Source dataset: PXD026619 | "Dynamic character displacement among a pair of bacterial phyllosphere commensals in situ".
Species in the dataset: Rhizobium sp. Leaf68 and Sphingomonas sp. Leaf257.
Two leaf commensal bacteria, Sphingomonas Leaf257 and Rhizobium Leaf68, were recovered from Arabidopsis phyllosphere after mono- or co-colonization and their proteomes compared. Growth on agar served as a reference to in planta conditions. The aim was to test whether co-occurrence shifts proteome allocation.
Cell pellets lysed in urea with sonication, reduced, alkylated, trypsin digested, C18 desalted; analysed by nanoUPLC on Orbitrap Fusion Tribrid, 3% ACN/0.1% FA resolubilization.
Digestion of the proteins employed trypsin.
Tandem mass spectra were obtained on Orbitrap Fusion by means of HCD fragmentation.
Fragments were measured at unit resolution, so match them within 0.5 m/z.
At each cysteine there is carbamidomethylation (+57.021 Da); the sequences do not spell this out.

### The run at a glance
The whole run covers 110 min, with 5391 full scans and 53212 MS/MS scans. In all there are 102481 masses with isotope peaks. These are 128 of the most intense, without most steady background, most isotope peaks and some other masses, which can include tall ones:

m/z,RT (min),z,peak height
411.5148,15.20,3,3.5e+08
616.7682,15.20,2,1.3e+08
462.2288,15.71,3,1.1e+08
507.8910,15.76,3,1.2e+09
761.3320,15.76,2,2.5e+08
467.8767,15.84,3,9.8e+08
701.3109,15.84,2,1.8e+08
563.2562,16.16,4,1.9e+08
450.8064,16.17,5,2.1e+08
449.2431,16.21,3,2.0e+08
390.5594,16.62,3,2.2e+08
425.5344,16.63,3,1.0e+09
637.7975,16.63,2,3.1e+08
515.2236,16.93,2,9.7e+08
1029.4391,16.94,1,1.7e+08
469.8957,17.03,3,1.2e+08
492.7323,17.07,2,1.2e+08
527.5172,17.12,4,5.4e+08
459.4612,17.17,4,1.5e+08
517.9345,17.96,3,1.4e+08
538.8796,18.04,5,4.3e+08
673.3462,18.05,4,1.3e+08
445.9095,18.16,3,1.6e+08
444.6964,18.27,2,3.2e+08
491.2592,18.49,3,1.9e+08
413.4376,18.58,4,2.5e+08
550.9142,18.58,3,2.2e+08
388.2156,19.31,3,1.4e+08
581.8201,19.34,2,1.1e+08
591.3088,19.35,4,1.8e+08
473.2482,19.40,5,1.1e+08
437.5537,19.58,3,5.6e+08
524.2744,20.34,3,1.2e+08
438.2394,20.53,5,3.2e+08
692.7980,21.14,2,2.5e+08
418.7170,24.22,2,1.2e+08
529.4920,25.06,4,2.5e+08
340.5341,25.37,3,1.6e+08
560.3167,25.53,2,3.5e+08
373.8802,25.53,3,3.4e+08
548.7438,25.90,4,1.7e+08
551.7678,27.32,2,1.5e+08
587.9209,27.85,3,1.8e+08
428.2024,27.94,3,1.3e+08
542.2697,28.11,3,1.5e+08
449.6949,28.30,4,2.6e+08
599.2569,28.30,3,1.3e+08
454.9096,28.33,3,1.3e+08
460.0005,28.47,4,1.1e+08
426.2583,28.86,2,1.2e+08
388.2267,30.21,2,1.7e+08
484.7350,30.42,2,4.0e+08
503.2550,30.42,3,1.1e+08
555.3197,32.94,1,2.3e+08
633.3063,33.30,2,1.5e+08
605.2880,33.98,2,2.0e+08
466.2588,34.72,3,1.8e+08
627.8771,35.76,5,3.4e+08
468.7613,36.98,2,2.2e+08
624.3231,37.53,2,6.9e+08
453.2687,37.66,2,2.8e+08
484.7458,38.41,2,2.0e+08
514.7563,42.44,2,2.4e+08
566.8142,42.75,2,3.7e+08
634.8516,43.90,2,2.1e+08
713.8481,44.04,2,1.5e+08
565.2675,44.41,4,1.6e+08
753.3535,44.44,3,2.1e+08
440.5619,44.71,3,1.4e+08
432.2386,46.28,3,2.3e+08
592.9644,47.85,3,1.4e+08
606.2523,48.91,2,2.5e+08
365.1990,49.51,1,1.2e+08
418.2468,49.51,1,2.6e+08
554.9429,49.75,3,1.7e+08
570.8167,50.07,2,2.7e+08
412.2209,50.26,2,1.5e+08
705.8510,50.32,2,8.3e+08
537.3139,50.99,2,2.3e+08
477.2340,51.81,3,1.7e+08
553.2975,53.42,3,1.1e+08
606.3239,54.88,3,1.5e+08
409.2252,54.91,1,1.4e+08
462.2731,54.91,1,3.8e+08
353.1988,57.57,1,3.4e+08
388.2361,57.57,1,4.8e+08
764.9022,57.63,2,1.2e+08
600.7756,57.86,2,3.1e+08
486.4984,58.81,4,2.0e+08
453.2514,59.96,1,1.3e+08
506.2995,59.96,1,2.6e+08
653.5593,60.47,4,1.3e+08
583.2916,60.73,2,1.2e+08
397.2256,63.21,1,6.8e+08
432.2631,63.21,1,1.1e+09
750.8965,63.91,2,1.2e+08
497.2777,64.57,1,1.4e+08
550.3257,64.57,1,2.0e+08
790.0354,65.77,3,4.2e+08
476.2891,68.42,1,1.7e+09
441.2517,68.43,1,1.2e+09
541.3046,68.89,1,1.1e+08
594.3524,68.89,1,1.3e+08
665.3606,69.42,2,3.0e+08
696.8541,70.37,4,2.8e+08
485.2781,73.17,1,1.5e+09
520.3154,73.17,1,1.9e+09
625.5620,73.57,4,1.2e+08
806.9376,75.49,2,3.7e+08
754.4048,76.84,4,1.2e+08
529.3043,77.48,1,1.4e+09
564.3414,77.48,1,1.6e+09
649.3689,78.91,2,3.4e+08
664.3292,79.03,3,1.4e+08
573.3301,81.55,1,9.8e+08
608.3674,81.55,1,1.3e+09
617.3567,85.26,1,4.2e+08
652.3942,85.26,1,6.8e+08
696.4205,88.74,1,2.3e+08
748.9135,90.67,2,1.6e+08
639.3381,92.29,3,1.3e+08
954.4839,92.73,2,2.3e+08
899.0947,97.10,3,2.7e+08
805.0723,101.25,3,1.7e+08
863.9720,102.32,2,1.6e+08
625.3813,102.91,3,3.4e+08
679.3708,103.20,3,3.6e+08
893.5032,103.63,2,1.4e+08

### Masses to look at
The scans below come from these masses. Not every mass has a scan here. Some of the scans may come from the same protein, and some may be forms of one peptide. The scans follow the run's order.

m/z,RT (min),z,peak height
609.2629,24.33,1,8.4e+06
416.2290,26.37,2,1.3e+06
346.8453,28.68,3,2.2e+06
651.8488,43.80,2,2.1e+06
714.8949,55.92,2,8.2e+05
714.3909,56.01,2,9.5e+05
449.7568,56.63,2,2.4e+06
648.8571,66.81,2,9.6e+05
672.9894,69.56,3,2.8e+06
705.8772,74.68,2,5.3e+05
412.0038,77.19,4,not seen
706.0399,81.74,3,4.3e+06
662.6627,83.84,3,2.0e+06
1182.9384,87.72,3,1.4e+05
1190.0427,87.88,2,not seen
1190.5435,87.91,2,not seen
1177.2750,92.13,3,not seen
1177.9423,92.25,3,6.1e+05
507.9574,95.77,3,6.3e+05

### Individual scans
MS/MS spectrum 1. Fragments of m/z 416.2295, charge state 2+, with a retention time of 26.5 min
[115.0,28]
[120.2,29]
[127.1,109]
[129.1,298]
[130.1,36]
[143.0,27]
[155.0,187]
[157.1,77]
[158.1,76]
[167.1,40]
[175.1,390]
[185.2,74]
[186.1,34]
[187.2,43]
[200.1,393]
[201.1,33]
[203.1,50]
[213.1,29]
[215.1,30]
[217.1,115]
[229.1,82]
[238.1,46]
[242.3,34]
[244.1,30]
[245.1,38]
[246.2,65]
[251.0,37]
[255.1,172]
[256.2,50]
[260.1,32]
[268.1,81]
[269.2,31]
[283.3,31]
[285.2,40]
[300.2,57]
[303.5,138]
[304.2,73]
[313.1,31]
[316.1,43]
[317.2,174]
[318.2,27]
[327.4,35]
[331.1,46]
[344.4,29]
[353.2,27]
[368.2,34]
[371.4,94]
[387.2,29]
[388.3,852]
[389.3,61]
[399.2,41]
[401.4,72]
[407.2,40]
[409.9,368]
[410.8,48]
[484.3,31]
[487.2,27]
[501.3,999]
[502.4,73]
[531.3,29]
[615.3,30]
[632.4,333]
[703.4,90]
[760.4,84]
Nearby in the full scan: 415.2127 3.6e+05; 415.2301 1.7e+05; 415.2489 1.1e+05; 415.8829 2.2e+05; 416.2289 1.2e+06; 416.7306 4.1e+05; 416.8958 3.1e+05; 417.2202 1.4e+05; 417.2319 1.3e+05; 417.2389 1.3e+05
Sequences that fit:
- AGAMLAAAR (confidence 99%)
Identified fragments:
[115.0,28] none
[120.2,29] none
[127.1,109] none
[129.1,298] b2
[130.1,36] none
[143.0,27] none
[155.0,187] none
[157.1,77] y1-H2O
[158.1,76] none
[167.1,40] none
[175.1,390] y1
[185.2,74] none
[186.1,34] none
[187.2,43] none
[200.1,393] b3
[201.1,33] none
[203.1,50] none
[213.1,29] none
[215.1,30] none
[217.1,115] none
[229.1,82] y2-NH3
[238.1,46] none
[242.3,34] none
[244.1,30] none
[245.1,38] none
[246.2,65] y2
[251.0,37] none
[255.1,172] none
[256.2,50] none
[260.1,32] none
[268.1,81] none
[269.2,31] none
[283.3,31] none
[285.2,40] none
[300.2,57] y3-NH3
[303.5,138] none
[304.2,73] none
[313.1,31] b4-H2O
[316.1,43] none
[317.2,174] y3
[318.2,27] none
[327.4,35] none
[331.1,46] b4
[344.4,29] none
[353.2,27] none
[368.2,34] none
[371.4,94] none
[387.2,29] none
[388.3,852] y4
[389.3,61] y4 13C
[399.2,41] none
[401.4,72] none
[407.2,40] none
[409.9,368] none
[410.8,48] none
[484.3,31] none
[487.2,27] none
[501.3,999] y5
[502.4,73] y5 13C
[531.3,29] none
[615.3,30] y6-NH3
[632.4,333] y6
[703.4,90] y7
[760.4,84] y8

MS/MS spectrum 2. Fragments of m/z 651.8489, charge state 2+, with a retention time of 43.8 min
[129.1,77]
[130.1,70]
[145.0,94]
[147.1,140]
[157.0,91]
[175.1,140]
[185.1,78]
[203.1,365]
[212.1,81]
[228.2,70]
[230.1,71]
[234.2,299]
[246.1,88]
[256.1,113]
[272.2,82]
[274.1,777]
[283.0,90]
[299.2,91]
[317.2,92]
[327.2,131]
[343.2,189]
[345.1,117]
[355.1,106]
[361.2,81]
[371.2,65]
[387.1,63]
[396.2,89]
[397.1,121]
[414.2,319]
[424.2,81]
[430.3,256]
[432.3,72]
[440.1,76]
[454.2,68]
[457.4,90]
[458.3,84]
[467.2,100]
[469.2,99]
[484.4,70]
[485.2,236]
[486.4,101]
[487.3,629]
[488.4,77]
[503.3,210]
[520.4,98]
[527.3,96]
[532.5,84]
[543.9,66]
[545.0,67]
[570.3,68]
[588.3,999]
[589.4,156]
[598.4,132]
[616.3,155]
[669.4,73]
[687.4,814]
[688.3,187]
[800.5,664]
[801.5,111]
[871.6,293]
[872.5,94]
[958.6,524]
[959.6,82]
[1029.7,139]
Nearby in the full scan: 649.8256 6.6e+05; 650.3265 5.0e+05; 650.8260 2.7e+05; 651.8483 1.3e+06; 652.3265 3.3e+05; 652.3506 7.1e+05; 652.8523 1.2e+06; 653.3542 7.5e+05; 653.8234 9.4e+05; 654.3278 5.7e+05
Sequences that fit:
- SDAASALVTGPVSK (confidence 99%)
Identified fragments:
[129.1,77] y1-H2O
[130.1,70] none
[145.0,94] none
[147.1,140] y1
[157.0,91] none
[175.1,140] a2
[185.1,78] b2-H2O
[203.1,365] b2
[212.1,81] none
[228.2,70] none
[230.1,71] none
[234.2,299] y2
[246.1,88] a3
[256.1,113] b3-H2O
[272.2,82] none
[274.1,777] b3
[283.0,90] none
[299.2,91] none
[317.2,92] a4
[327.2,131] b4-H2O
[343.2,189] none
[345.1,117] b4
[355.1,106] none
[361.2,81] none
[371.2,65] none
[387.1,63] none
[396.2,89] none
[397.1,121] none
[414.2,319] b5-H2O
[424.2,81] none
[430.3,256] y4
[432.3,72] b5
[440.1,76] none
[454.2,68] none
[457.4,90] none
[458.3,84] none
[467.2,100] none
[469.2,99] none
[484.4,70] none
[485.2,236] b6-H2O
[486.4,101] b6-H2O 13C
[487.3,629] y5
[488.4,77] y5 13C
[503.3,210] b6
[520.4,98] none
[527.3,96] none
[532.5,84] none
[543.9,66] none
[545.0,67] none
[570.3,68] y6-H2O
[588.3,999] y6
[589.4,156] y6 13C
[598.4,132] b7-H2O
[616.3,155] b7
[669.4,73] y7-H2O
[687.4,814] y7
[688.3,187] y7 13C
[800.5,664] y8
[801.5,111] y8 13C
[871.6,293] y9
[872.5,94] y9 13C
[958.6,524] y10
[959.6,82] y10 13C
[1029.7,139] y11

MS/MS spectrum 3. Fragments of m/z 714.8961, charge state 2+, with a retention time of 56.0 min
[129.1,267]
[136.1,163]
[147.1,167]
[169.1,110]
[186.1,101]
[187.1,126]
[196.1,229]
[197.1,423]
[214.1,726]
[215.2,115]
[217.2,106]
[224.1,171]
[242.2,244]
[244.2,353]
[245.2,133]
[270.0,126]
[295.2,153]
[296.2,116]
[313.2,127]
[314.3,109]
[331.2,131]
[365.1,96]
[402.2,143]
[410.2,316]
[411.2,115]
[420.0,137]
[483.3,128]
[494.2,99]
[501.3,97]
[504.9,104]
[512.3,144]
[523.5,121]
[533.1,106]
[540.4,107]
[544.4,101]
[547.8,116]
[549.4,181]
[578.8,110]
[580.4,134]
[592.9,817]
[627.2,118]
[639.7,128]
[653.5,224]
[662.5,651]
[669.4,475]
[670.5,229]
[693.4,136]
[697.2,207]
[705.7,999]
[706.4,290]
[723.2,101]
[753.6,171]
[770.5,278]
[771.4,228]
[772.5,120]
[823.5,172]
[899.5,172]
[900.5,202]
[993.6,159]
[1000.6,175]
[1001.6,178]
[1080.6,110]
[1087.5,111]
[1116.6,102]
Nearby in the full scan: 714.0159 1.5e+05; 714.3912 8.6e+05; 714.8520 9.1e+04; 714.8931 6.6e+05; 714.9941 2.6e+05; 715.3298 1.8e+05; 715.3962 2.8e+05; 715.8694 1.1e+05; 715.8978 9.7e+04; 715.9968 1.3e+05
Sequences that fit:
- QIADTETPVAAALK isolated at M+1 (confidence 99%)
Identified fragments:
[129.1,267] y1-H2O
[136.1,163] none
[147.1,167] y1
[169.1,110] none
[186.1,101] none
[187.1,126] none
[196.1,229] none
[197.1,423] none
[214.1,726] a2
[215.2,115] none
[217.2,106] none
[224.1,171] b2-H2O
[242.2,244] b2
[244.2,353] none
[245.2,133] none
[270.0,126] none
[295.2,153] b3-H2O
[296.2,116] none
[313.2,127] b3
[314.3,109] none
[331.2,131] y3
[365.1,96] none
[402.2,143] y4
[410.2,316] b4-H2O
[411.2,115] none
[420.0,137] none
[483.3,128] none
[494.2,99] none
[501.3,97] a5
[504.9,104] none
[512.3,144] b5-NH3
[523.5,121] none
[533.1,106] none
[540.4,107] none
[544.4,101] none
[547.8,116] none
[549.4,181] none
[578.8,110] none
[580.4,134] none
[592.9,817] none
[627.2,118] none
[639.7,128] none
[653.5,224] none
[662.5,651] none
[669.4,475] y7
[670.5,229] y7 13C
[693.4,136] none
[697.2,207] none
[705.7,999] p-H2O++
[706.4,290] none
[723.2,101] none
[753.6,171] none
[770.5,278] y8
[771.4,228] none
[772.5,120] none
[823.5,172] none
[899.5,172] y9
[900.5,202] none
[993.6,159] none
[1000.6,175] y10
[1001.6,178] none
[1080.6,110] b11-NH3
[1087.5,111] none
[1116.6,102] none

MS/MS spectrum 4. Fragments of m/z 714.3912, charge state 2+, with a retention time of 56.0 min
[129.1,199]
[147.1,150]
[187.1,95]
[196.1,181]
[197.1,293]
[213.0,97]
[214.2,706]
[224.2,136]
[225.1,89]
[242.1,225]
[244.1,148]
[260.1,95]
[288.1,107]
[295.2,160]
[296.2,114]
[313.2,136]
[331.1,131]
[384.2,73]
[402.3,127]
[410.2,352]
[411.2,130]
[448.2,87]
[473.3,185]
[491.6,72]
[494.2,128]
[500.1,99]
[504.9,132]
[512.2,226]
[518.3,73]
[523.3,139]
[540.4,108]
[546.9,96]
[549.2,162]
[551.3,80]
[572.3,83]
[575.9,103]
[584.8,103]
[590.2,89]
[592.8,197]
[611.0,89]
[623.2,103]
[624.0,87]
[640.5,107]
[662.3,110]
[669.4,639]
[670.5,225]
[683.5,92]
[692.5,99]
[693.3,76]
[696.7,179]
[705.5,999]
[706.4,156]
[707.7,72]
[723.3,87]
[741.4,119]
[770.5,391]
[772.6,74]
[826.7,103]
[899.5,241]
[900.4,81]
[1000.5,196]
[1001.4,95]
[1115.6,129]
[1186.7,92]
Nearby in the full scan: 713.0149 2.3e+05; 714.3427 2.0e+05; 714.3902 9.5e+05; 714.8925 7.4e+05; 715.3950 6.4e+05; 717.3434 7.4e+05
Sequences that fit:
- QIADTETPVAAALK (confidence 99%)
Identified fragments:
[129.1,199] y1-H2O
[147.1,150] y1
[187.1,95] none
[196.1,181] none
[197.1,293] none
[213.0,97] none
[214.2,706] a2
[224.2,136] b2-H2O
[225.1,89] none
[242.1,225] b2
[244.1,148] none
[260.1,95] y2
[288.1,107] none
[295.2,160] b3-H2O
[296.2,114] none
[313.2,136] b3
[331.1,131] y3
[384.2,73] y4-H2O
[402.3,127] y4
[410.2,352] b4-H2O
[411.2,130] none
[448.2,87] none
[473.3,185] y5
[491.6,72] none
[494.2,128] none
[500.1,99] none
[504.9,132] none
[512.2,226] b5-NH3
[518.3,73] none
[523.3,139] none
[540.4,108] none
[546.9,96] none
[549.2,162] none
[551.3,80] none
[572.3,83] y6
[575.9,103] none
[584.8,103] none
[590.2,89] none
[592.8,197] none
[611.0,89] none
[623.2,103] none
[624.0,87] none
[640.5,107] none
[662.3,110] none
[669.4,639] y7
[670.5,225] y7 13C
[683.5,92] none
[692.5,99] none
[693.3,76] none
[696.7,179] none
[705.5,999] p-H2O++
[706.4,156] none
[707.7,72] none
[723.3,87] none
[741.4,119] none
[770.5,391] y8
[772.6,74] none
[826.7,103] none
[899.5,241] y9
[900.4,81] y9 13C
[1000.5,196] y10
[1001.4,95] y10 13C
[1115.6,129] y11
[1186.7,92] y12

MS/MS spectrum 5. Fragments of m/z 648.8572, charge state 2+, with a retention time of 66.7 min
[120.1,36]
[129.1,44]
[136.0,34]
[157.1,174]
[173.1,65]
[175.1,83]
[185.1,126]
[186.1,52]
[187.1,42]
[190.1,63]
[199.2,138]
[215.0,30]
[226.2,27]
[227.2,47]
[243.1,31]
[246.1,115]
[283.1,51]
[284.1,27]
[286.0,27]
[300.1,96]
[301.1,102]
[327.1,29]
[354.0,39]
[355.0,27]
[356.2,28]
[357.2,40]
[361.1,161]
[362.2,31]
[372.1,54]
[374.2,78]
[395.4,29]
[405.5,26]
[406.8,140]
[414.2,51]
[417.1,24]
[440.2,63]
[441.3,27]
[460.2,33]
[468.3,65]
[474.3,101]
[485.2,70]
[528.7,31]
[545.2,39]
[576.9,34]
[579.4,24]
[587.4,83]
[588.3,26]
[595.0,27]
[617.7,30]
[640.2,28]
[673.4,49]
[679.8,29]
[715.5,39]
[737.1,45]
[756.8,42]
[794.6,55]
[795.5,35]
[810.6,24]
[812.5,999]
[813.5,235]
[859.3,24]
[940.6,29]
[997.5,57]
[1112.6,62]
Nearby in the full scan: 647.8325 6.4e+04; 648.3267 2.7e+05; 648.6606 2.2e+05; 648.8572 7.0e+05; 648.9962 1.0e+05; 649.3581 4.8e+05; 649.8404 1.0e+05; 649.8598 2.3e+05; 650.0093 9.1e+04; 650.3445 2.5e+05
Sequences that fit:
- LADGQPQLIWR (confidence 99%)
Identified fragments:
[120.1,36] none
[129.1,44] none
[136.0,34] none
[157.1,174] a2
[173.1,65] none
[175.1,83] y1
[185.1,126] b2
[186.1,52] none
[187.1,42] none
[190.1,63] none
[199.2,138] none
[215.0,30] none
[226.2,27] none
[227.2,47] none
[243.1,31] none
[246.1,115] none
[283.1,51] none
[284.1,27] none
[286.0,27] none
[300.1,96] b3
[301.1,102] none
[327.1,29] none
[354.0,39] none
[355.0,27] none
[356.2,28] none
[357.2,40] b4
[361.1,161] y2
[362.2,31] y2 13C
[372.1,54] none
[374.2,78] none
[395.4,29] none
[405.5,26] none
[406.8,140] y6++
[414.2,51] none
[417.1,24] none
[440.2,63] none
[441.3,27] none
[460.2,33] none
[468.3,65] b5-NH3
[474.3,101] y3
[485.2,70] b5
[528.7,31] none
[545.2,39] none
[576.9,34] none
[579.4,24] none
[587.4,83] y4
[588.3,26] y4 13C
[595.0,27] none
[617.7,30] none
[640.2,28] none
[673.4,49] none
[679.8,29] none
[715.5,39] y5
[737.1,45] none
[756.8,42] none
[794.6,55] none
[795.5,35] none
[810.6,24] none
[812.5,999] y6
[813.5,235] y6 13C
[859.3,24] none
[940.6,29] y7
[997.5,57] y8
[1112.6,62] y9

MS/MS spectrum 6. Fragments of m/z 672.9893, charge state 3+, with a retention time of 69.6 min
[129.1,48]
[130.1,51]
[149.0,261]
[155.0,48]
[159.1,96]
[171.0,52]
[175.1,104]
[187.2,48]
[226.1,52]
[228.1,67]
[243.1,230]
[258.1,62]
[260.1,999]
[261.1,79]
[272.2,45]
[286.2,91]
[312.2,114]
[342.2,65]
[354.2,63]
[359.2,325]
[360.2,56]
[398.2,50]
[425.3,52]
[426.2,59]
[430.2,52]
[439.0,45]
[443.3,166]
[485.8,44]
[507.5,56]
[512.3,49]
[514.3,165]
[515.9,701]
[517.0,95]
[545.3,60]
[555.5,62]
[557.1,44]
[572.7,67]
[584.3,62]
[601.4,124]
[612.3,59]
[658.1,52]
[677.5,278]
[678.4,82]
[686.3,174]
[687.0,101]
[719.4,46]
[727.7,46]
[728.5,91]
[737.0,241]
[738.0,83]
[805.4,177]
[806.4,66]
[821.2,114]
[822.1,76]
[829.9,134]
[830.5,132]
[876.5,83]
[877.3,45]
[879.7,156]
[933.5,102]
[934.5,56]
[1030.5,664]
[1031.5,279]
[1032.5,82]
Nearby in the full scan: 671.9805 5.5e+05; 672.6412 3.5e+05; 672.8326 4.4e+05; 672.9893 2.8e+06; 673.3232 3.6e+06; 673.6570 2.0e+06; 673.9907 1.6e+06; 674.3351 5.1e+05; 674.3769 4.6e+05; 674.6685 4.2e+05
Sequences that fit:
- MQVWTGLGNPGAQYAMHR (confidence 99%)
Identified fragments:
[129.1,48] none
[130.1,51] none
[149.0,261] none
[155.0,48] none
[159.1,96] immonium W
[171.0,52] none
[175.1,104] y1
[187.2,48] none
[226.1,52] none
[228.1,67] none
[243.1,230] b2-NH3
[258.1,62] none
[260.1,999] b2
[261.1,79] none
[272.2,45] none
[286.2,91] none
[312.2,114] y2
[342.2,65] b3-NH3
[354.2,63] none
[359.2,325] b3
[360.2,56] b3 13C
[398.2,50] none
[425.3,52] y3-H2O
[426.2,59] y3-NH3
[430.2,52] none
[439.0,45] none
[443.3,166] y3
[485.8,44] none
[507.5,56] none
[512.3,49] none
[514.3,165] y4
[515.9,701] y9++
[517.0,95] none
[545.3,60] b4
[555.5,62] none
[557.1,44] none
[572.7,67] none
[584.3,62] none
[601.4,124] y11++
[612.3,59] none
[658.1,52] y12++
[677.5,278] none
[678.4,82] none
[686.3,174] y13++ or b6-NH3
[687.0,101] none
[719.4,46] none
[727.7,46] none
[728.5,91] none
[737.0,241] y14++
[738.0,83] none
[805.4,177] y6
[806.4,66] y6 13C
[821.2,114] none
[822.1,76] none
[829.9,134] y15++
[830.5,132] none
[876.5,83] y7
[877.3,45] y7 13C
[879.7,156] y16++
[933.5,102] y8
[934.5,56] none
[1030.5,664] y9
[1031.5,279] y9 13C
[1032.5,82] none

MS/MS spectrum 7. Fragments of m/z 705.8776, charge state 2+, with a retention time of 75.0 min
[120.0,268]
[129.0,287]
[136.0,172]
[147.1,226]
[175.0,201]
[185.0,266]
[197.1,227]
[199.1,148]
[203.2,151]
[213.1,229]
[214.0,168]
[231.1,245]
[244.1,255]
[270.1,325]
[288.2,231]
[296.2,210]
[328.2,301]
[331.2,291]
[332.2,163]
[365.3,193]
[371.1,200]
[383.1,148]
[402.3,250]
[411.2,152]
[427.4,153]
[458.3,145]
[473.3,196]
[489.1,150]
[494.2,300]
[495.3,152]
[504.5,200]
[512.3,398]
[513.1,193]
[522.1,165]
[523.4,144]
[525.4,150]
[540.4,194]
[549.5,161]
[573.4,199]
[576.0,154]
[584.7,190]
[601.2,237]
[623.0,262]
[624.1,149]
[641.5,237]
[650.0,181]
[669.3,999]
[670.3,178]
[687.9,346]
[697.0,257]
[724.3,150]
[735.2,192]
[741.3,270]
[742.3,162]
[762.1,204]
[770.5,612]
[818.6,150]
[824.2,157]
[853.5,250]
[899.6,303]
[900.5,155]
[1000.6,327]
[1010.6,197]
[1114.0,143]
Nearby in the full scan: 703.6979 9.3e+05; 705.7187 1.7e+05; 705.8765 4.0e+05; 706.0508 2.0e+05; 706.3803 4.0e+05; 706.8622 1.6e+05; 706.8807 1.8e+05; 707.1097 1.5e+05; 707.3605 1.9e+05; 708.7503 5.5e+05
Against scan 4, this peptide measures about 17.03 Da lighter. Shared peaks include scan 4's y1, y3, y4, y5, y7, y8, y9 and y10. Shifted by that mass: scan 4's b3 to 296.2.
Sequences that fit:
- (pyro)-QIADTETPVAAALK (confidence 99%)
Identified fragments:
[120.0,268] none
[129.0,287] y1-H2O
[136.0,172] none
[147.1,226] y1
[175.0,201] none
[185.0,266] none
[197.1,227] a2
[199.1,148] none
[203.2,151] none
[213.1,229] none
[214.0,168] none
[231.1,245] none
[244.1,255] none
[270.1,325] none
[288.2,231] none
[296.2,210] b3
[328.2,301] none
[331.2,291] y3
[332.2,163] none
[365.3,193] none
[371.1,200] none
[383.1,148] a4
[402.3,250] y4
[411.2,152] b4
[427.4,153] none
[458.3,145] none
[473.3,196] y5
[489.1,150] none
[494.2,300] b5-H2O
[495.3,152] none
[504.5,200] none
[512.3,398] b5
[513.1,193] none
[522.1,165] none
[523.4,144] none
[525.4,150] none
[540.4,194] none
[549.5,161] none
[573.4,199] none
[576.0,154] none
[584.7,190] none
[601.2,237] none
[623.0,262] none
[624.1,149] none
[641.5,237] b6 or y13-H2O++
[650.0,181] none
[669.3,999] y7
[670.3,178] y7 13C
[687.9,346] none
[697.0,257] p-H2O++
[724.3,150] b7-H2O
[735.2,192] none
[741.3,270] none
[742.3,162] none
[762.1,204] none
[770.5,612] y8
[818.6,150] none
[824.2,157] none
[853.5,250] none
[899.6,303] y9
[900.5,155] y9 13C
[1000.6,327] y10
[1010.6,197] none
[1114.0,143] none

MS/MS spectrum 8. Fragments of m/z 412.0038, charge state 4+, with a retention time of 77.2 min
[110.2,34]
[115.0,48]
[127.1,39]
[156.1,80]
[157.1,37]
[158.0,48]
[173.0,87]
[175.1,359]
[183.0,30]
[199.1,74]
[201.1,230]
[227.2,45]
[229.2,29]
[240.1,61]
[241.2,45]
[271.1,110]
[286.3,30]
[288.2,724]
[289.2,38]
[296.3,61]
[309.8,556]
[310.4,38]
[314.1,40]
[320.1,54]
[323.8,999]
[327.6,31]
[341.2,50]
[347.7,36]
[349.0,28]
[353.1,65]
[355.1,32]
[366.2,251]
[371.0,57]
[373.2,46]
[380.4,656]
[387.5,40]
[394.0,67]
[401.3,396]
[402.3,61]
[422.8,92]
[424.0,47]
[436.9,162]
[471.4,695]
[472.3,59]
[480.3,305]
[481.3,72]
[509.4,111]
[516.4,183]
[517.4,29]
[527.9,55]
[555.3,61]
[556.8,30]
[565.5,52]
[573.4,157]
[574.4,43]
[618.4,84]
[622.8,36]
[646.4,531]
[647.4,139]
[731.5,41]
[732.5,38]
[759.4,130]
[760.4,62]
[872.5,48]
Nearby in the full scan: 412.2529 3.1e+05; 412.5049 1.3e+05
Sequences that fit:
- LARPAHLISLGDIIR (confidence 99%)
Identified fragments:
[110.2,34] immonium H
[115.0,48] none
[127.1,39] none
[156.1,80] none
[157.1,37] none
[158.0,48] none
[173.0,87] none
[175.1,359] y1
[183.0,30] none
[199.1,74] none
[201.1,230] y3++
[227.2,45] none
[229.2,29] none
[240.1,61] none
[241.2,45] none
[271.1,110] y2-NH3
[286.3,30] none
[288.2,724] y2
[289.2,38] none
[296.3,61] none
[309.8,556] none
[310.4,38] none
[314.1,40] none
[320.1,54] none
[323.8,999] b6++
[327.6,31] none
[341.2,50] b3
[347.7,36] none
[349.0,28] none
[353.1,65] none
[355.1,32] none
[366.2,251] none
[371.0,57] none
[373.2,46] none
[380.4,656] b7++
[387.5,40] y7++
[394.0,67] none
[401.3,396] y3
[402.3,61] y3 13C
[422.8,92] none
[424.0,47] none
[436.9,162] b8++
[471.4,695] b9-H2O++
[472.3,59] none
[480.3,305] b9++
[481.3,72] none
[509.4,111] b5
[516.4,183] y4
[517.4,29] y4 13C
[527.9,55] none
[555.3,61] y5-H2O
[556.8,30] none
[565.5,52] b11++
[573.4,157] y5
[574.4,43] y5 13C
[618.4,84] a6
[622.8,36] b12++
[646.4,531] b6
[647.4,139] b6 13C
[731.5,41] none
[732.5,38] none
[759.4,130] b7
[760.4,62] b7 13C
[872.5,48] b8

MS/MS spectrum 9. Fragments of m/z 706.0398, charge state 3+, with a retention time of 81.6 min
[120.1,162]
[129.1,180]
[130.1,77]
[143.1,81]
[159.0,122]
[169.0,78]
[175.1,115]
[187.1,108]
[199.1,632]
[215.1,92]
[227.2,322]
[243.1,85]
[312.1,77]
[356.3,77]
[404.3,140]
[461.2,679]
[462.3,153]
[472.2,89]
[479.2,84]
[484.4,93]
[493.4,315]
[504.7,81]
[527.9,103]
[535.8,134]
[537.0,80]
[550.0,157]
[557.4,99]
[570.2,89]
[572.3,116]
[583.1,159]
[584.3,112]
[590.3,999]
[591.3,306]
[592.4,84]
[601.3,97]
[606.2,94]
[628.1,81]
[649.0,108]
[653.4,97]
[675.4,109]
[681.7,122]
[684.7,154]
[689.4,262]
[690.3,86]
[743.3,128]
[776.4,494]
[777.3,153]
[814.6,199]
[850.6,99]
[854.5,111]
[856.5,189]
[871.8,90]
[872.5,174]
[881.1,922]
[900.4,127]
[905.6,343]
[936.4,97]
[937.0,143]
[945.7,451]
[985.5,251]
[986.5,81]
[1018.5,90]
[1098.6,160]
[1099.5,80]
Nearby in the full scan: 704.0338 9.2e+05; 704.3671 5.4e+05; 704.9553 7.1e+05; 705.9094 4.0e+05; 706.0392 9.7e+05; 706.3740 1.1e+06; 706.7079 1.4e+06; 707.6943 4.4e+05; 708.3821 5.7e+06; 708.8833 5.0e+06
Sequences that fit:
- LIEPGRGDFLLESVEGGATR (confidence 99%)
Identified fragments:
[120.1,162] immonium F
[129.1,180] none
[130.1,77] none
[143.1,81] none
[159.0,122] none
[169.0,78] none
[175.1,115] y1
[187.1,108] none
[199.1,632] a2
[215.1,92] none
[227.2,322] b2
[243.1,85] none
[312.1,77] none
[356.3,77] b3
[404.3,140] y4
[461.2,679] y5
[462.3,153] y5 13C
[472.2,89] none
[479.2,84] none
[484.4,93] none
[493.4,315] b9++
[504.7,81] none
[527.9,103] none
[535.8,134] none
[537.0,80] none
[550.0,157] b10++
[557.4,99] y11-H2O++
[570.2,89] none
[572.3,116] y6-H2O
[583.1,159] none
[584.3,112] none
[590.3,999] y6
[591.3,306] y6 13C
[592.4,84] none
[601.3,97] none
[606.2,94] none
[628.1,81] none
[649.0,108] none
[653.4,97] none
[675.4,109] none
[681.7,122] none
[684.7,154] none
[689.4,262] y7
[690.3,86] y7 13C
[743.3,128] none
[776.4,494] y8
[777.3,153] y8 13C
[814.6,199] none
[850.6,99] none
[854.5,111] none
[856.5,189] none
[871.8,90] none
[872.5,174] none
[881.1,922] y17++
[900.4,127] none
[905.6,343] y9
[936.4,97] none
[937.0,143] none
[945.7,451] y18++
[985.5,251] b9
[986.5,81] b9 13C
[1018.5,90] y10
[1098.6,160] b10
[1099.5,80] b10 13C

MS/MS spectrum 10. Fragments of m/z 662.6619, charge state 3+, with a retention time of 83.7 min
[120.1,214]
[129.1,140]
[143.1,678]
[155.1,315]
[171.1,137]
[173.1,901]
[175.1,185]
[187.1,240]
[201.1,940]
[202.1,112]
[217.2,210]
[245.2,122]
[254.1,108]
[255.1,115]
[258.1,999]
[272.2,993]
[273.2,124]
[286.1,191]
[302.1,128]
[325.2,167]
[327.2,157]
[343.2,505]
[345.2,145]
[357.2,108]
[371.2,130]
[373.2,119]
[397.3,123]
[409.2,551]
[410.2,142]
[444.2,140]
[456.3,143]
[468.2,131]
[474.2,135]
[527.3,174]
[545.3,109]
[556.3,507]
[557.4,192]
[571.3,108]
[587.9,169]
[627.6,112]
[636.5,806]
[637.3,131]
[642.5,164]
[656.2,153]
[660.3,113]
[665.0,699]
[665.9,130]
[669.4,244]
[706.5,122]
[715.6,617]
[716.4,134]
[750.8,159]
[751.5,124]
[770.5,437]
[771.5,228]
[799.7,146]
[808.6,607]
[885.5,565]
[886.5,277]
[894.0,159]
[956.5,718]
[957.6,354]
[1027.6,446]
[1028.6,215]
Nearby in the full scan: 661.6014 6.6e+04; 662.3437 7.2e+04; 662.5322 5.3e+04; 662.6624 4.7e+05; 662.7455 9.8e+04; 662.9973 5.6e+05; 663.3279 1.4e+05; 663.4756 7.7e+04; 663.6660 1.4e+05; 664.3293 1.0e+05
Sequences that fit:
- AEGIDATGPFAADTLFHPR (confidence 99%)
Identified fragments:
[120.1,214] immonium F
[129.1,140] none
[143.1,678] none
[155.1,315] none
[171.1,137] none
[173.1,901] a2
[175.1,185] y1
[187.1,240] none
[201.1,940] b2
[202.1,112] none
[217.2,210] none
[245.2,122] none
[254.1,108] none
[255.1,115] none
[258.1,999] b3
[272.2,993] y2
[273.2,124] none
[286.1,191] none
[302.1,128] none
[325.2,167] none
[327.2,157] none
[343.2,505] y9+++ or a4
[345.2,145] none
[357.2,108] none
[371.2,130] b4
[373.2,119] none
[397.3,123] none
[409.2,551] y3
[410.2,142] y3 13C
[444.2,140] none
[456.3,143] none
[468.2,131] b5-H2O
[474.2,135] none
[527.3,174] none
[545.3,109] none
[556.3,507] y4
[557.4,192] none
[571.3,108] none
[587.9,169] y10++
[627.6,112] none
[636.5,806] y11++
[637.3,131] none
[642.5,164] none
[656.2,153] none
[660.3,113] none
[665.0,699] y12++
[665.9,130] none
[669.4,244] y5
[706.5,122] none
[715.6,617] y13++
[716.4,134] none
[750.8,159] y14++
[751.5,124] none
[770.5,437] y6
[771.5,228] y6 13C
[799.7,146] none
[808.6,607] y15++
[885.5,565] y7
[886.5,277] y7 13C
[894.0,159] none
[956.5,718] y8
[957.6,354] y8 13C
[1027.6,446] y9
[1028.6,215] y9 13C

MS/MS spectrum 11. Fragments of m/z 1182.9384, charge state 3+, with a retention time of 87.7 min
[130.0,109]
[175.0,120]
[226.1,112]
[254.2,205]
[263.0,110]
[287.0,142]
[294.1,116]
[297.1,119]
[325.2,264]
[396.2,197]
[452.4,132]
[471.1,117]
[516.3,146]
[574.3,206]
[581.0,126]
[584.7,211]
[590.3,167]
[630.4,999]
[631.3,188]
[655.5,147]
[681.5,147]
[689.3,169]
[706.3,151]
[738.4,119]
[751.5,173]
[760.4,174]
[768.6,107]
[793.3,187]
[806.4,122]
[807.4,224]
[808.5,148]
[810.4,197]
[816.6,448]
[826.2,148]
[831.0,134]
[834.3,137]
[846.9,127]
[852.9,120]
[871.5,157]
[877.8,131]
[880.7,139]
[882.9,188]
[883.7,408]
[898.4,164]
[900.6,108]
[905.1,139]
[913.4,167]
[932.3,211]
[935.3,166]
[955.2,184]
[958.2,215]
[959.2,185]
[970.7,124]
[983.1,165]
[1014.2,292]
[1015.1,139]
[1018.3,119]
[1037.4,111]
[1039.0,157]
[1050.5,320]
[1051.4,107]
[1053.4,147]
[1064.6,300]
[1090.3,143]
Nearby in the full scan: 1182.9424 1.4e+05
Sequences that fit:
- KGTQM(ox)LCTNPLTGTPGVAAPATANLGTLYPSADLK isolated at M+1 (confidence 70%)
Identified fragments:
[130.0,109] none
[175.0,120] none
[226.1,112] none
[254.2,205] none
[263.0,110] none
[287.0,142] b3
[294.1,116] none
[297.1,119] none
[325.2,264] none
[396.2,197] none
[452.4,132] none
[471.1,117] none
[516.3,146] y5-NH3
[574.3,206] b10++
[581.0,126] none
[584.7,211] none
[590.3,167] none
[630.4,999] y6
[631.3,188] y6 13C
[655.5,147] none
[681.5,147] b12++
[689.3,169] none
[706.3,151] none
[738.4,119] none
[751.5,173] none
[760.4,174] b14++
[768.6,107] none
[793.3,187] y7
[806.4,122] none
[807.4,224] none
[808.5,148] none
[810.4,197] none
[816.6,448] y16++
[826.2,148] none
[831.0,134] none
[834.3,137] none
[846.9,127] none
[852.9,120] none
[871.5,157] none
[877.8,131] none
[880.7,139] none
[882.9,188] none
[883.7,408] none
[898.4,164] none
[900.6,108] none
[905.1,139] none
[913.4,167] none
[932.3,211] none
[935.3,166] none
[955.2,184] none
[958.2,215] b19++
[959.2,185] none
[970.7,124] none
[983.1,165] none
[1014.2,292] y21++
[1015.1,139] none
[1018.3,119] none
[1037.4,111] none
[1039.0,157] none
[1050.5,320] b9
[1051.4,107] b9 13C
[1053.4,147] none
[1064.6,300] y10 or y22++
[1090.3,143] none

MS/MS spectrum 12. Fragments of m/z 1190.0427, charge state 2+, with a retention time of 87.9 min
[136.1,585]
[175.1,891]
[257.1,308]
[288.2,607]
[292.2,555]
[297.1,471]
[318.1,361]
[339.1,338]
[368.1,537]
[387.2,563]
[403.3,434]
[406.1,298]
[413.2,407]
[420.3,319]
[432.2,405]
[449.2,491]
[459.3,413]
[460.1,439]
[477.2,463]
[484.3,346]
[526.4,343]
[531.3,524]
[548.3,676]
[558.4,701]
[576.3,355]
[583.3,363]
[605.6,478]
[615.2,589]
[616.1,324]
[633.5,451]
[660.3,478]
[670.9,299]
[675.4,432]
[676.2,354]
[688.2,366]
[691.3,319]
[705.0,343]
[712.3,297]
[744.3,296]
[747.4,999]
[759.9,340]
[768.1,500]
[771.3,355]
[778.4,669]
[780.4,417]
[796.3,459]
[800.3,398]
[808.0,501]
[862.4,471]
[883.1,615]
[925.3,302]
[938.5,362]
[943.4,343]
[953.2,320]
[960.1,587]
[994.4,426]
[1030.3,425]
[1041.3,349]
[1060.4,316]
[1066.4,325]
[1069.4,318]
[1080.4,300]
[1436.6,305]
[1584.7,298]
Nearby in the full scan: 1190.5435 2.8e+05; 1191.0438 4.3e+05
Sequences that fit:
- GAYAGGVGYFSPDGSMDSCIVLR (confidence 99%)
Identified fragments:
[136.1,585] immonium Y
[175.1,891] y1
[257.1,308] none
[288.2,607] y2
[292.2,555] b3
[297.1,471] none
[318.1,361] none
[339.1,338] none
[368.1,537] none
[387.2,563] y3
[403.3,434] none
[406.1,298] none
[413.2,407] none
[420.3,319] b5
[432.2,405] none
[449.2,491] a6
[459.3,413] none
[460.1,439] none
[477.2,463] b6
[484.3,346] none
[526.4,343] none
[531.3,524] none
[548.3,676] a7
[558.4,701] none
[576.3,355] b7
[583.3,363] none
[605.6,478] none
[615.2,589] b8-H2O
[616.1,324] none
[633.5,451] none
[660.3,478] y5
[670.9,299] none
[675.4,432] y12++
[676.2,354] none
[688.2,366] none
[691.3,319] none
[705.0,343] none
[712.3,297] none
[744.3,296] none
[747.4,999] y6
[759.9,340] none
[768.1,500] none
[771.3,355] none
[778.4,669] none
[780.4,417] none
[796.3,459] b9
[800.3,398] none
[808.0,501] none
[862.4,471] y7
[883.1,615] none
[925.3,302] none
[938.5,362] none
[943.4,343] b10
[953.2,320] none
[960.1,587] none
[994.4,426] none
[1030.3,425] none
[1041.3,349] none
[1060.4,316] none
[1066.4,325] none
[1069.4,318] none
[1080.4,300] y9
[1436.6,305] y13
[1584.7,298] none

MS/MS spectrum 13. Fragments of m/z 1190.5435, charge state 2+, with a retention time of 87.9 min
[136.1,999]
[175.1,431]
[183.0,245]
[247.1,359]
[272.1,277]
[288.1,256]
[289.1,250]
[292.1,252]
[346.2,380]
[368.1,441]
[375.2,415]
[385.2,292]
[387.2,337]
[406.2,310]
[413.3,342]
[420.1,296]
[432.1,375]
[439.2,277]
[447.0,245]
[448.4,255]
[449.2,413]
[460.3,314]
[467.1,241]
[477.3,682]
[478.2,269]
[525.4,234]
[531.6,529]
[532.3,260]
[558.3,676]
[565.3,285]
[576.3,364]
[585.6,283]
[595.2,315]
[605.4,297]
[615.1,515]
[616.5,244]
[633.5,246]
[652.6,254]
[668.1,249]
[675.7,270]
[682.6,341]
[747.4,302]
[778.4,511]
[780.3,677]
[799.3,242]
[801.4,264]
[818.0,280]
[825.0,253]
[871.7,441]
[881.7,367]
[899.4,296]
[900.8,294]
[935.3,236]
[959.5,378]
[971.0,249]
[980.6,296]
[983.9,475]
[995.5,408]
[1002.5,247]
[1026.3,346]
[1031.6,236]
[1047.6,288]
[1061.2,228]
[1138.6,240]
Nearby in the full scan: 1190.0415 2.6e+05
Sequences that fit:
- GAYAGGVGYFSPDGSMDSCIVLR isolated at M+1 (confidence 90%)
Identified fragments:
[136.1,999] immonium Y
[175.1,431] y1
[183.0,245] none
[247.1,359] none
[272.1,277] none
[288.1,256] y2
[289.1,250] none
[292.1,252] b3
[346.2,380] none
[368.1,441] none
[375.2,415] none
[385.2,292] none
[387.2,337] y3
[406.2,310] none
[413.3,342] none
[420.1,296] b5
[432.1,375] none
[439.2,277] none
[447.0,245] none
[448.4,255] none
[449.2,413] none
[460.3,314] none
[467.1,241] none
[477.3,682] b6
[478.2,269] b6 13C
[525.4,234] none
[531.6,529] none
[532.3,260] none
[558.3,676] b7-H2O
[565.3,285] none
[576.3,364] b7
[585.6,283] none
[595.2,315] none
[605.4,297] a8
[615.1,515] none
[616.5,244] none
[633.5,246] b8
[652.6,254] none
[668.1,249] none
[675.7,270] none
[682.6,341] none
[747.4,302] y6
[778.4,511] b9-H2O
[780.3,677] none
[799.3,242] none
[801.4,264] none
[818.0,280] none
[825.0,253] none
[871.7,441] none
[881.7,367] none
[899.4,296] none
[900.8,294] none
[935.3,236] none
[959.5,378] none
[971.0,249] none
[980.6,296] y18++
[983.9,475] none
[995.5,408] none
[1002.5,247] none
[1026.3,346] none
[1031.6,236] none
[1047.6,288] none
[1061.2,228] none
[1138.6,240] none

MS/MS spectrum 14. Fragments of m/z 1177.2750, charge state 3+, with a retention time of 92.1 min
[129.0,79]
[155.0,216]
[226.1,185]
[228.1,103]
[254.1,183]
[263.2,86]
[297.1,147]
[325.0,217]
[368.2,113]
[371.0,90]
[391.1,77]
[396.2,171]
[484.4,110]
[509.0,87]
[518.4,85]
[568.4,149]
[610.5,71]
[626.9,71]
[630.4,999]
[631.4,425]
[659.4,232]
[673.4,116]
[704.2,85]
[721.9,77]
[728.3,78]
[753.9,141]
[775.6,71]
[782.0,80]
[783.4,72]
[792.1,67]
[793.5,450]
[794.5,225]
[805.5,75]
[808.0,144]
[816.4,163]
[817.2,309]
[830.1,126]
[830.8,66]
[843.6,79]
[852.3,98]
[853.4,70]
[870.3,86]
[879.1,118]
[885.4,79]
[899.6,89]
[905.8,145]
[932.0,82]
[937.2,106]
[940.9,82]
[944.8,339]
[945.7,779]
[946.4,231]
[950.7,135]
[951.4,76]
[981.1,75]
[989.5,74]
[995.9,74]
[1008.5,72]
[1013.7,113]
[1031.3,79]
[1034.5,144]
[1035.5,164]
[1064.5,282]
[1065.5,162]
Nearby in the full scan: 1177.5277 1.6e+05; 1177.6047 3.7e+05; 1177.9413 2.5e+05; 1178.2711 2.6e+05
Sequences that fit:
- KGTQMLCTNPLTGTPGVAAPATANLGTLYPSADLK (confidence 90%)
Identified fragments:
[129.0,79] none
[155.0,216] none
[226.1,185] none
[228.1,103] none
[254.1,183] none
[263.2,86] none
[297.1,147] none
[325.0,217] none
[368.2,113] none
[371.0,90] none
[391.1,77] none
[396.2,171] none
[484.4,110] none
[509.0,87] none
[518.4,85] none
[568.4,149] none
[610.5,71] none
[626.9,71] none
[630.4,999] y6
[631.4,425] y6 13C
[659.4,232] b6
[673.4,116] b12++
[704.2,85] none
[721.9,77] none
[728.3,78] none
[753.9,141] none
[775.6,71] y7-H2O
[782.0,80] none
[783.4,72] none
[792.1,67] none
[793.5,450] y7
[794.5,225] y7 13C
[805.5,75] none
[808.0,144] none
[816.4,163] none
[817.2,309] none
[830.1,126] none
[830.8,66] none
[843.6,79] none
[852.3,98] y17++
[853.4,70] none
[870.3,86] none
[879.1,118] b17++
[885.4,79] none
[899.6,89] none
[905.8,145] none
[932.0,82] none
[937.2,106] y19++
[940.9,82] none
[944.8,339] none
[945.7,779] none
[946.4,231] none
[950.7,135] none
[951.4,76] none
[981.1,75] none
[989.5,74] none
[995.9,74] none
[1008.5,72] none
[1013.7,113] none
[1031.3,79] none
[1034.5,144] b9
[1035.5,164] none
[1064.5,282] y10 or y22++
[1065.5,162] none

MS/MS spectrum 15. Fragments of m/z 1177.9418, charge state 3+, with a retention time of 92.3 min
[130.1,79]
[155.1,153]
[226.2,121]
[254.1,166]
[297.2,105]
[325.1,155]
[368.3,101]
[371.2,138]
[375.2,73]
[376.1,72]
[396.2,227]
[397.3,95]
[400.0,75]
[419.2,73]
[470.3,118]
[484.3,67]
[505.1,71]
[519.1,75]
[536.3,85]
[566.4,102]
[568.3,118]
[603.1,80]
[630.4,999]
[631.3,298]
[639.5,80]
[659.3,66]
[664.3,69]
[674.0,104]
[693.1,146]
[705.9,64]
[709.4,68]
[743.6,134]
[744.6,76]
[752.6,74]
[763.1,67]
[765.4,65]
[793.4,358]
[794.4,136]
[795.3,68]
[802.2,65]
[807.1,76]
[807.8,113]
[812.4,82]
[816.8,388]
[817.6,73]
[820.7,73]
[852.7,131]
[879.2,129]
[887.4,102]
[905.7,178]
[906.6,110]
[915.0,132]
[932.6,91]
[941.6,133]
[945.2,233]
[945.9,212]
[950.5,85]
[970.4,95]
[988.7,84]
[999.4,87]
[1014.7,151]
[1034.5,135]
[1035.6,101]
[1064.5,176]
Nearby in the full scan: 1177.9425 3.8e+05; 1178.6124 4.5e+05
Sequences that fit:
- KGTQMLCTNPLTGTPGVAAPATANLGTLYPSADLK isolated at M+2 (confidence 75%)
- KDTAMLCTNPLTGTPGVAAPATANLGTLYPSADLK isolated at M+1 (confidence 5%)
- KGTQMLCTN(deam)PLTGTPGVAAPATANLGTLYPSADLK isolated at M+1 (confidence 5%)
Identified fragments (first sequence):
[130.1,79] y1-NH3
[155.1,153] none
[226.2,121] none
[254.1,166] none
[297.2,105] none
[325.1,155] none
[368.3,101] none
[371.2,138] none
[375.2,73] y3
[376.1,72] none
[396.2,227] none
[397.3,95] none
[400.0,75] none
[419.2,73] none
[470.3,118] none
[484.3,67] none
[505.1,71] none
[519.1,75] none
[536.3,85] none
[566.4,102] b10++
[568.3,118] none
[603.1,80] none
[630.4,999] y6
[631.3,298] y6 13C
[639.5,80] none
[659.3,66] b6
[664.3,69] none
[674.0,104] none
[693.1,146] none
[705.9,64] none
[709.4,68] none
[743.6,134] none
[744.6,76] none
[752.6,74] b14++
[763.1,67] none
[765.4,65] none
[793.4,358] y7
[794.4,136] y7 13C
[795.3,68] none
[802.2,65] none
[807.1,76] none
[807.8,113] none
[812.4,82] none
[816.8,388] y16++
[817.6,73] none
[820.7,73] none
[852.7,131] none
[879.2,129] b17++
[887.4,102] y18++
[905.7,178] b18-H2O++
[906.6,110] none
[915.0,132] none
[932.6,91] none
[941.6,133] none
[945.2,233] none
[945.9,212] none
[950.5,85] b19++
[970.4,95] none
[988.7,84] none
[999.4,87] none
[1014.7,151] none
[1034.5,135] b9
[1035.6,101] b9 13C
[1064.5,176] y10

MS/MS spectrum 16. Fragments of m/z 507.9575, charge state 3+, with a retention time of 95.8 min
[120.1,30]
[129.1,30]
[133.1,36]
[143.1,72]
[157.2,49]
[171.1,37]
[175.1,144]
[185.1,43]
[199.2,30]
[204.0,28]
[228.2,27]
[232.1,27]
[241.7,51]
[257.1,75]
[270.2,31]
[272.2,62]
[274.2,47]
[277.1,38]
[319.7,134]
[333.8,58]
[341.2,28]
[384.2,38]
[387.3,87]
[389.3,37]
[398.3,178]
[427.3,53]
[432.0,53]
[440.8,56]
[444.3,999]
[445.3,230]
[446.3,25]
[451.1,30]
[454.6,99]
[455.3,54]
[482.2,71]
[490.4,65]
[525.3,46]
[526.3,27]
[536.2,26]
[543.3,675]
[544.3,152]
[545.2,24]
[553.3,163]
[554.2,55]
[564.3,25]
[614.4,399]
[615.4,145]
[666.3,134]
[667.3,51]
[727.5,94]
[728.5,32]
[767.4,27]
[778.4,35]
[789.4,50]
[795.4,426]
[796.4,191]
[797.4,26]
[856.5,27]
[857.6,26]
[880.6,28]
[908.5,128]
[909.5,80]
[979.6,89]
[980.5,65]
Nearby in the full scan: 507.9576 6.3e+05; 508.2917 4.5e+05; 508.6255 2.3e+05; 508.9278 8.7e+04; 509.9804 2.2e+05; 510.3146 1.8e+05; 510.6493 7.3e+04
Sequences that fit:
- CALHALELAVGLVR (confidence 99%)
Identified fragments:
[120.1,30] none
[129.1,30] none
[133.1,36] a1
[143.1,72] none
[157.2,49] y1-H2O
[171.1,37] none
[175.1,144] y1
[185.1,43] none
[199.2,30] none
[204.0,28] none
[228.2,27] none
[232.1,27] b2
[241.7,51] none
[257.1,75] none
[270.2,31] none
[272.2,62] y5++
[274.2,47] y2
[277.1,38] none
[319.7,134] none
[333.8,58] none
[341.2,28] none
[384.2,38] none
[387.3,87] y3
[389.3,37] none
[398.3,178] b7++
[427.3,53] y4-NH3
[432.0,53] none
[440.8,56] none
[444.3,999] y4
[445.3,230] y4 13C
[446.3,25] none
[451.1,30] none
[454.6,99] b8++ or y13+++
[455.3,54] none
[482.2,71] b4
[490.4,65] b9++
[525.3,46] none
[526.3,27] none
[536.2,26] none
[543.3,675] y5
[544.3,152] y5 13C
[545.2,24] none
[553.3,163] b5
[554.2,55] b5 13C
[564.3,25] none
[614.4,399] y6
[615.4,145] y6 13C
[666.3,134] b6
[667.3,51] b6 13C
[727.5,94] y7
[728.5,32] y7 13C
[767.4,27] none
[778.4,35] none
[789.4,50] none
[795.4,426] b7
[796.4,191] b7 13C
[797.4,26] none
[856.5,27] y8
[857.6,26] none
[880.6,28] none
[908.5,128] b8
[909.5,80] b8 13C
[979.6,89] b9
[980.5,65] b9 13C

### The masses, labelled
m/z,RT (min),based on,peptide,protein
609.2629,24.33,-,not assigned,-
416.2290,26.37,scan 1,AGAMLAAAR,trpE
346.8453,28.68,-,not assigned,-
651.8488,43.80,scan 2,SDAASALVTGPVSK,pdxA
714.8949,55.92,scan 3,QIADTETPVAAALK isolated at M+1,trpE
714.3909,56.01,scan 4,QIADTETPVAAALK,trpE
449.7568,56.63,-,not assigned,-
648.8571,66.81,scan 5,LADGQPQLIWR,trpE
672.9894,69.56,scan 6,MQVWTGLGNPGAQYAMHR,pth
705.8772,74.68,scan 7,(pyro)-QIADTETPVAAALK,trpE
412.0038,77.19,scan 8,LARPAHLISLGDIIR,Rrf2 family transcriptional regulator (A0A147HRM0)
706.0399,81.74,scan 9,LIEPGRGDFLLESVEGGATR,trpE
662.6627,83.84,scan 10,AEGIDATGPFAADTLFHPR,pdxA
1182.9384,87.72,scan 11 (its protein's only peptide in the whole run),KGTQM(ox)LCTNPLTGTPGVAAPATANLGTLYPSADLK isolated at M+1 (uncertain),"DUF3089 domain-containing protein (A0ABU5LRQ0), if the peptide is right (rests on one peptide)"
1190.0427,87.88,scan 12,GAYAGGVGYFSPDGSMDSCIVLR,trpE
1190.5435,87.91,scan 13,GAYAGGVGYFSPDGSMDSCIVLR isolated at M+1,trpE
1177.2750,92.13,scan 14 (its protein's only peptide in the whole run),KGTQMLCTNPLTGTPGVAAPATANLGTLYPSADLK,DUF3089 domain-containing protein (A0ABU5LRQ0) (rests on one peptide)
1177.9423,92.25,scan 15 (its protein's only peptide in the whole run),KGTQMLCTNPLTGTPGVAAPATANLGTLYPSADLK isolated at M+2 (uncertain),"DUF3089 domain-containing protein (A0ABU5LRQ0), if the peptide is right (rests on one peptide)"
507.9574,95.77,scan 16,CALHALELAVGLVR,pdxA

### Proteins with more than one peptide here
- Scans 1, 3, 4, 5, 7, 9, 12 and 13: 5 peptides of Anthranilate synthase component 1 (trpE, A0A7Y7QS14, Sphingomonas sanguinis). These scans cover residues 10-20, 22-55, 422-444 and 478-486 of its 499 residues.
- Scans 2, 10 and 16: 3 peptides of 4-hydroxythreonine-4-phosphate dehydrogenase (pdxA, A0ABU5LL29, Sphingomonas sanguinis). These scans cover residues 92-119 and 233-251 of its 331 residues.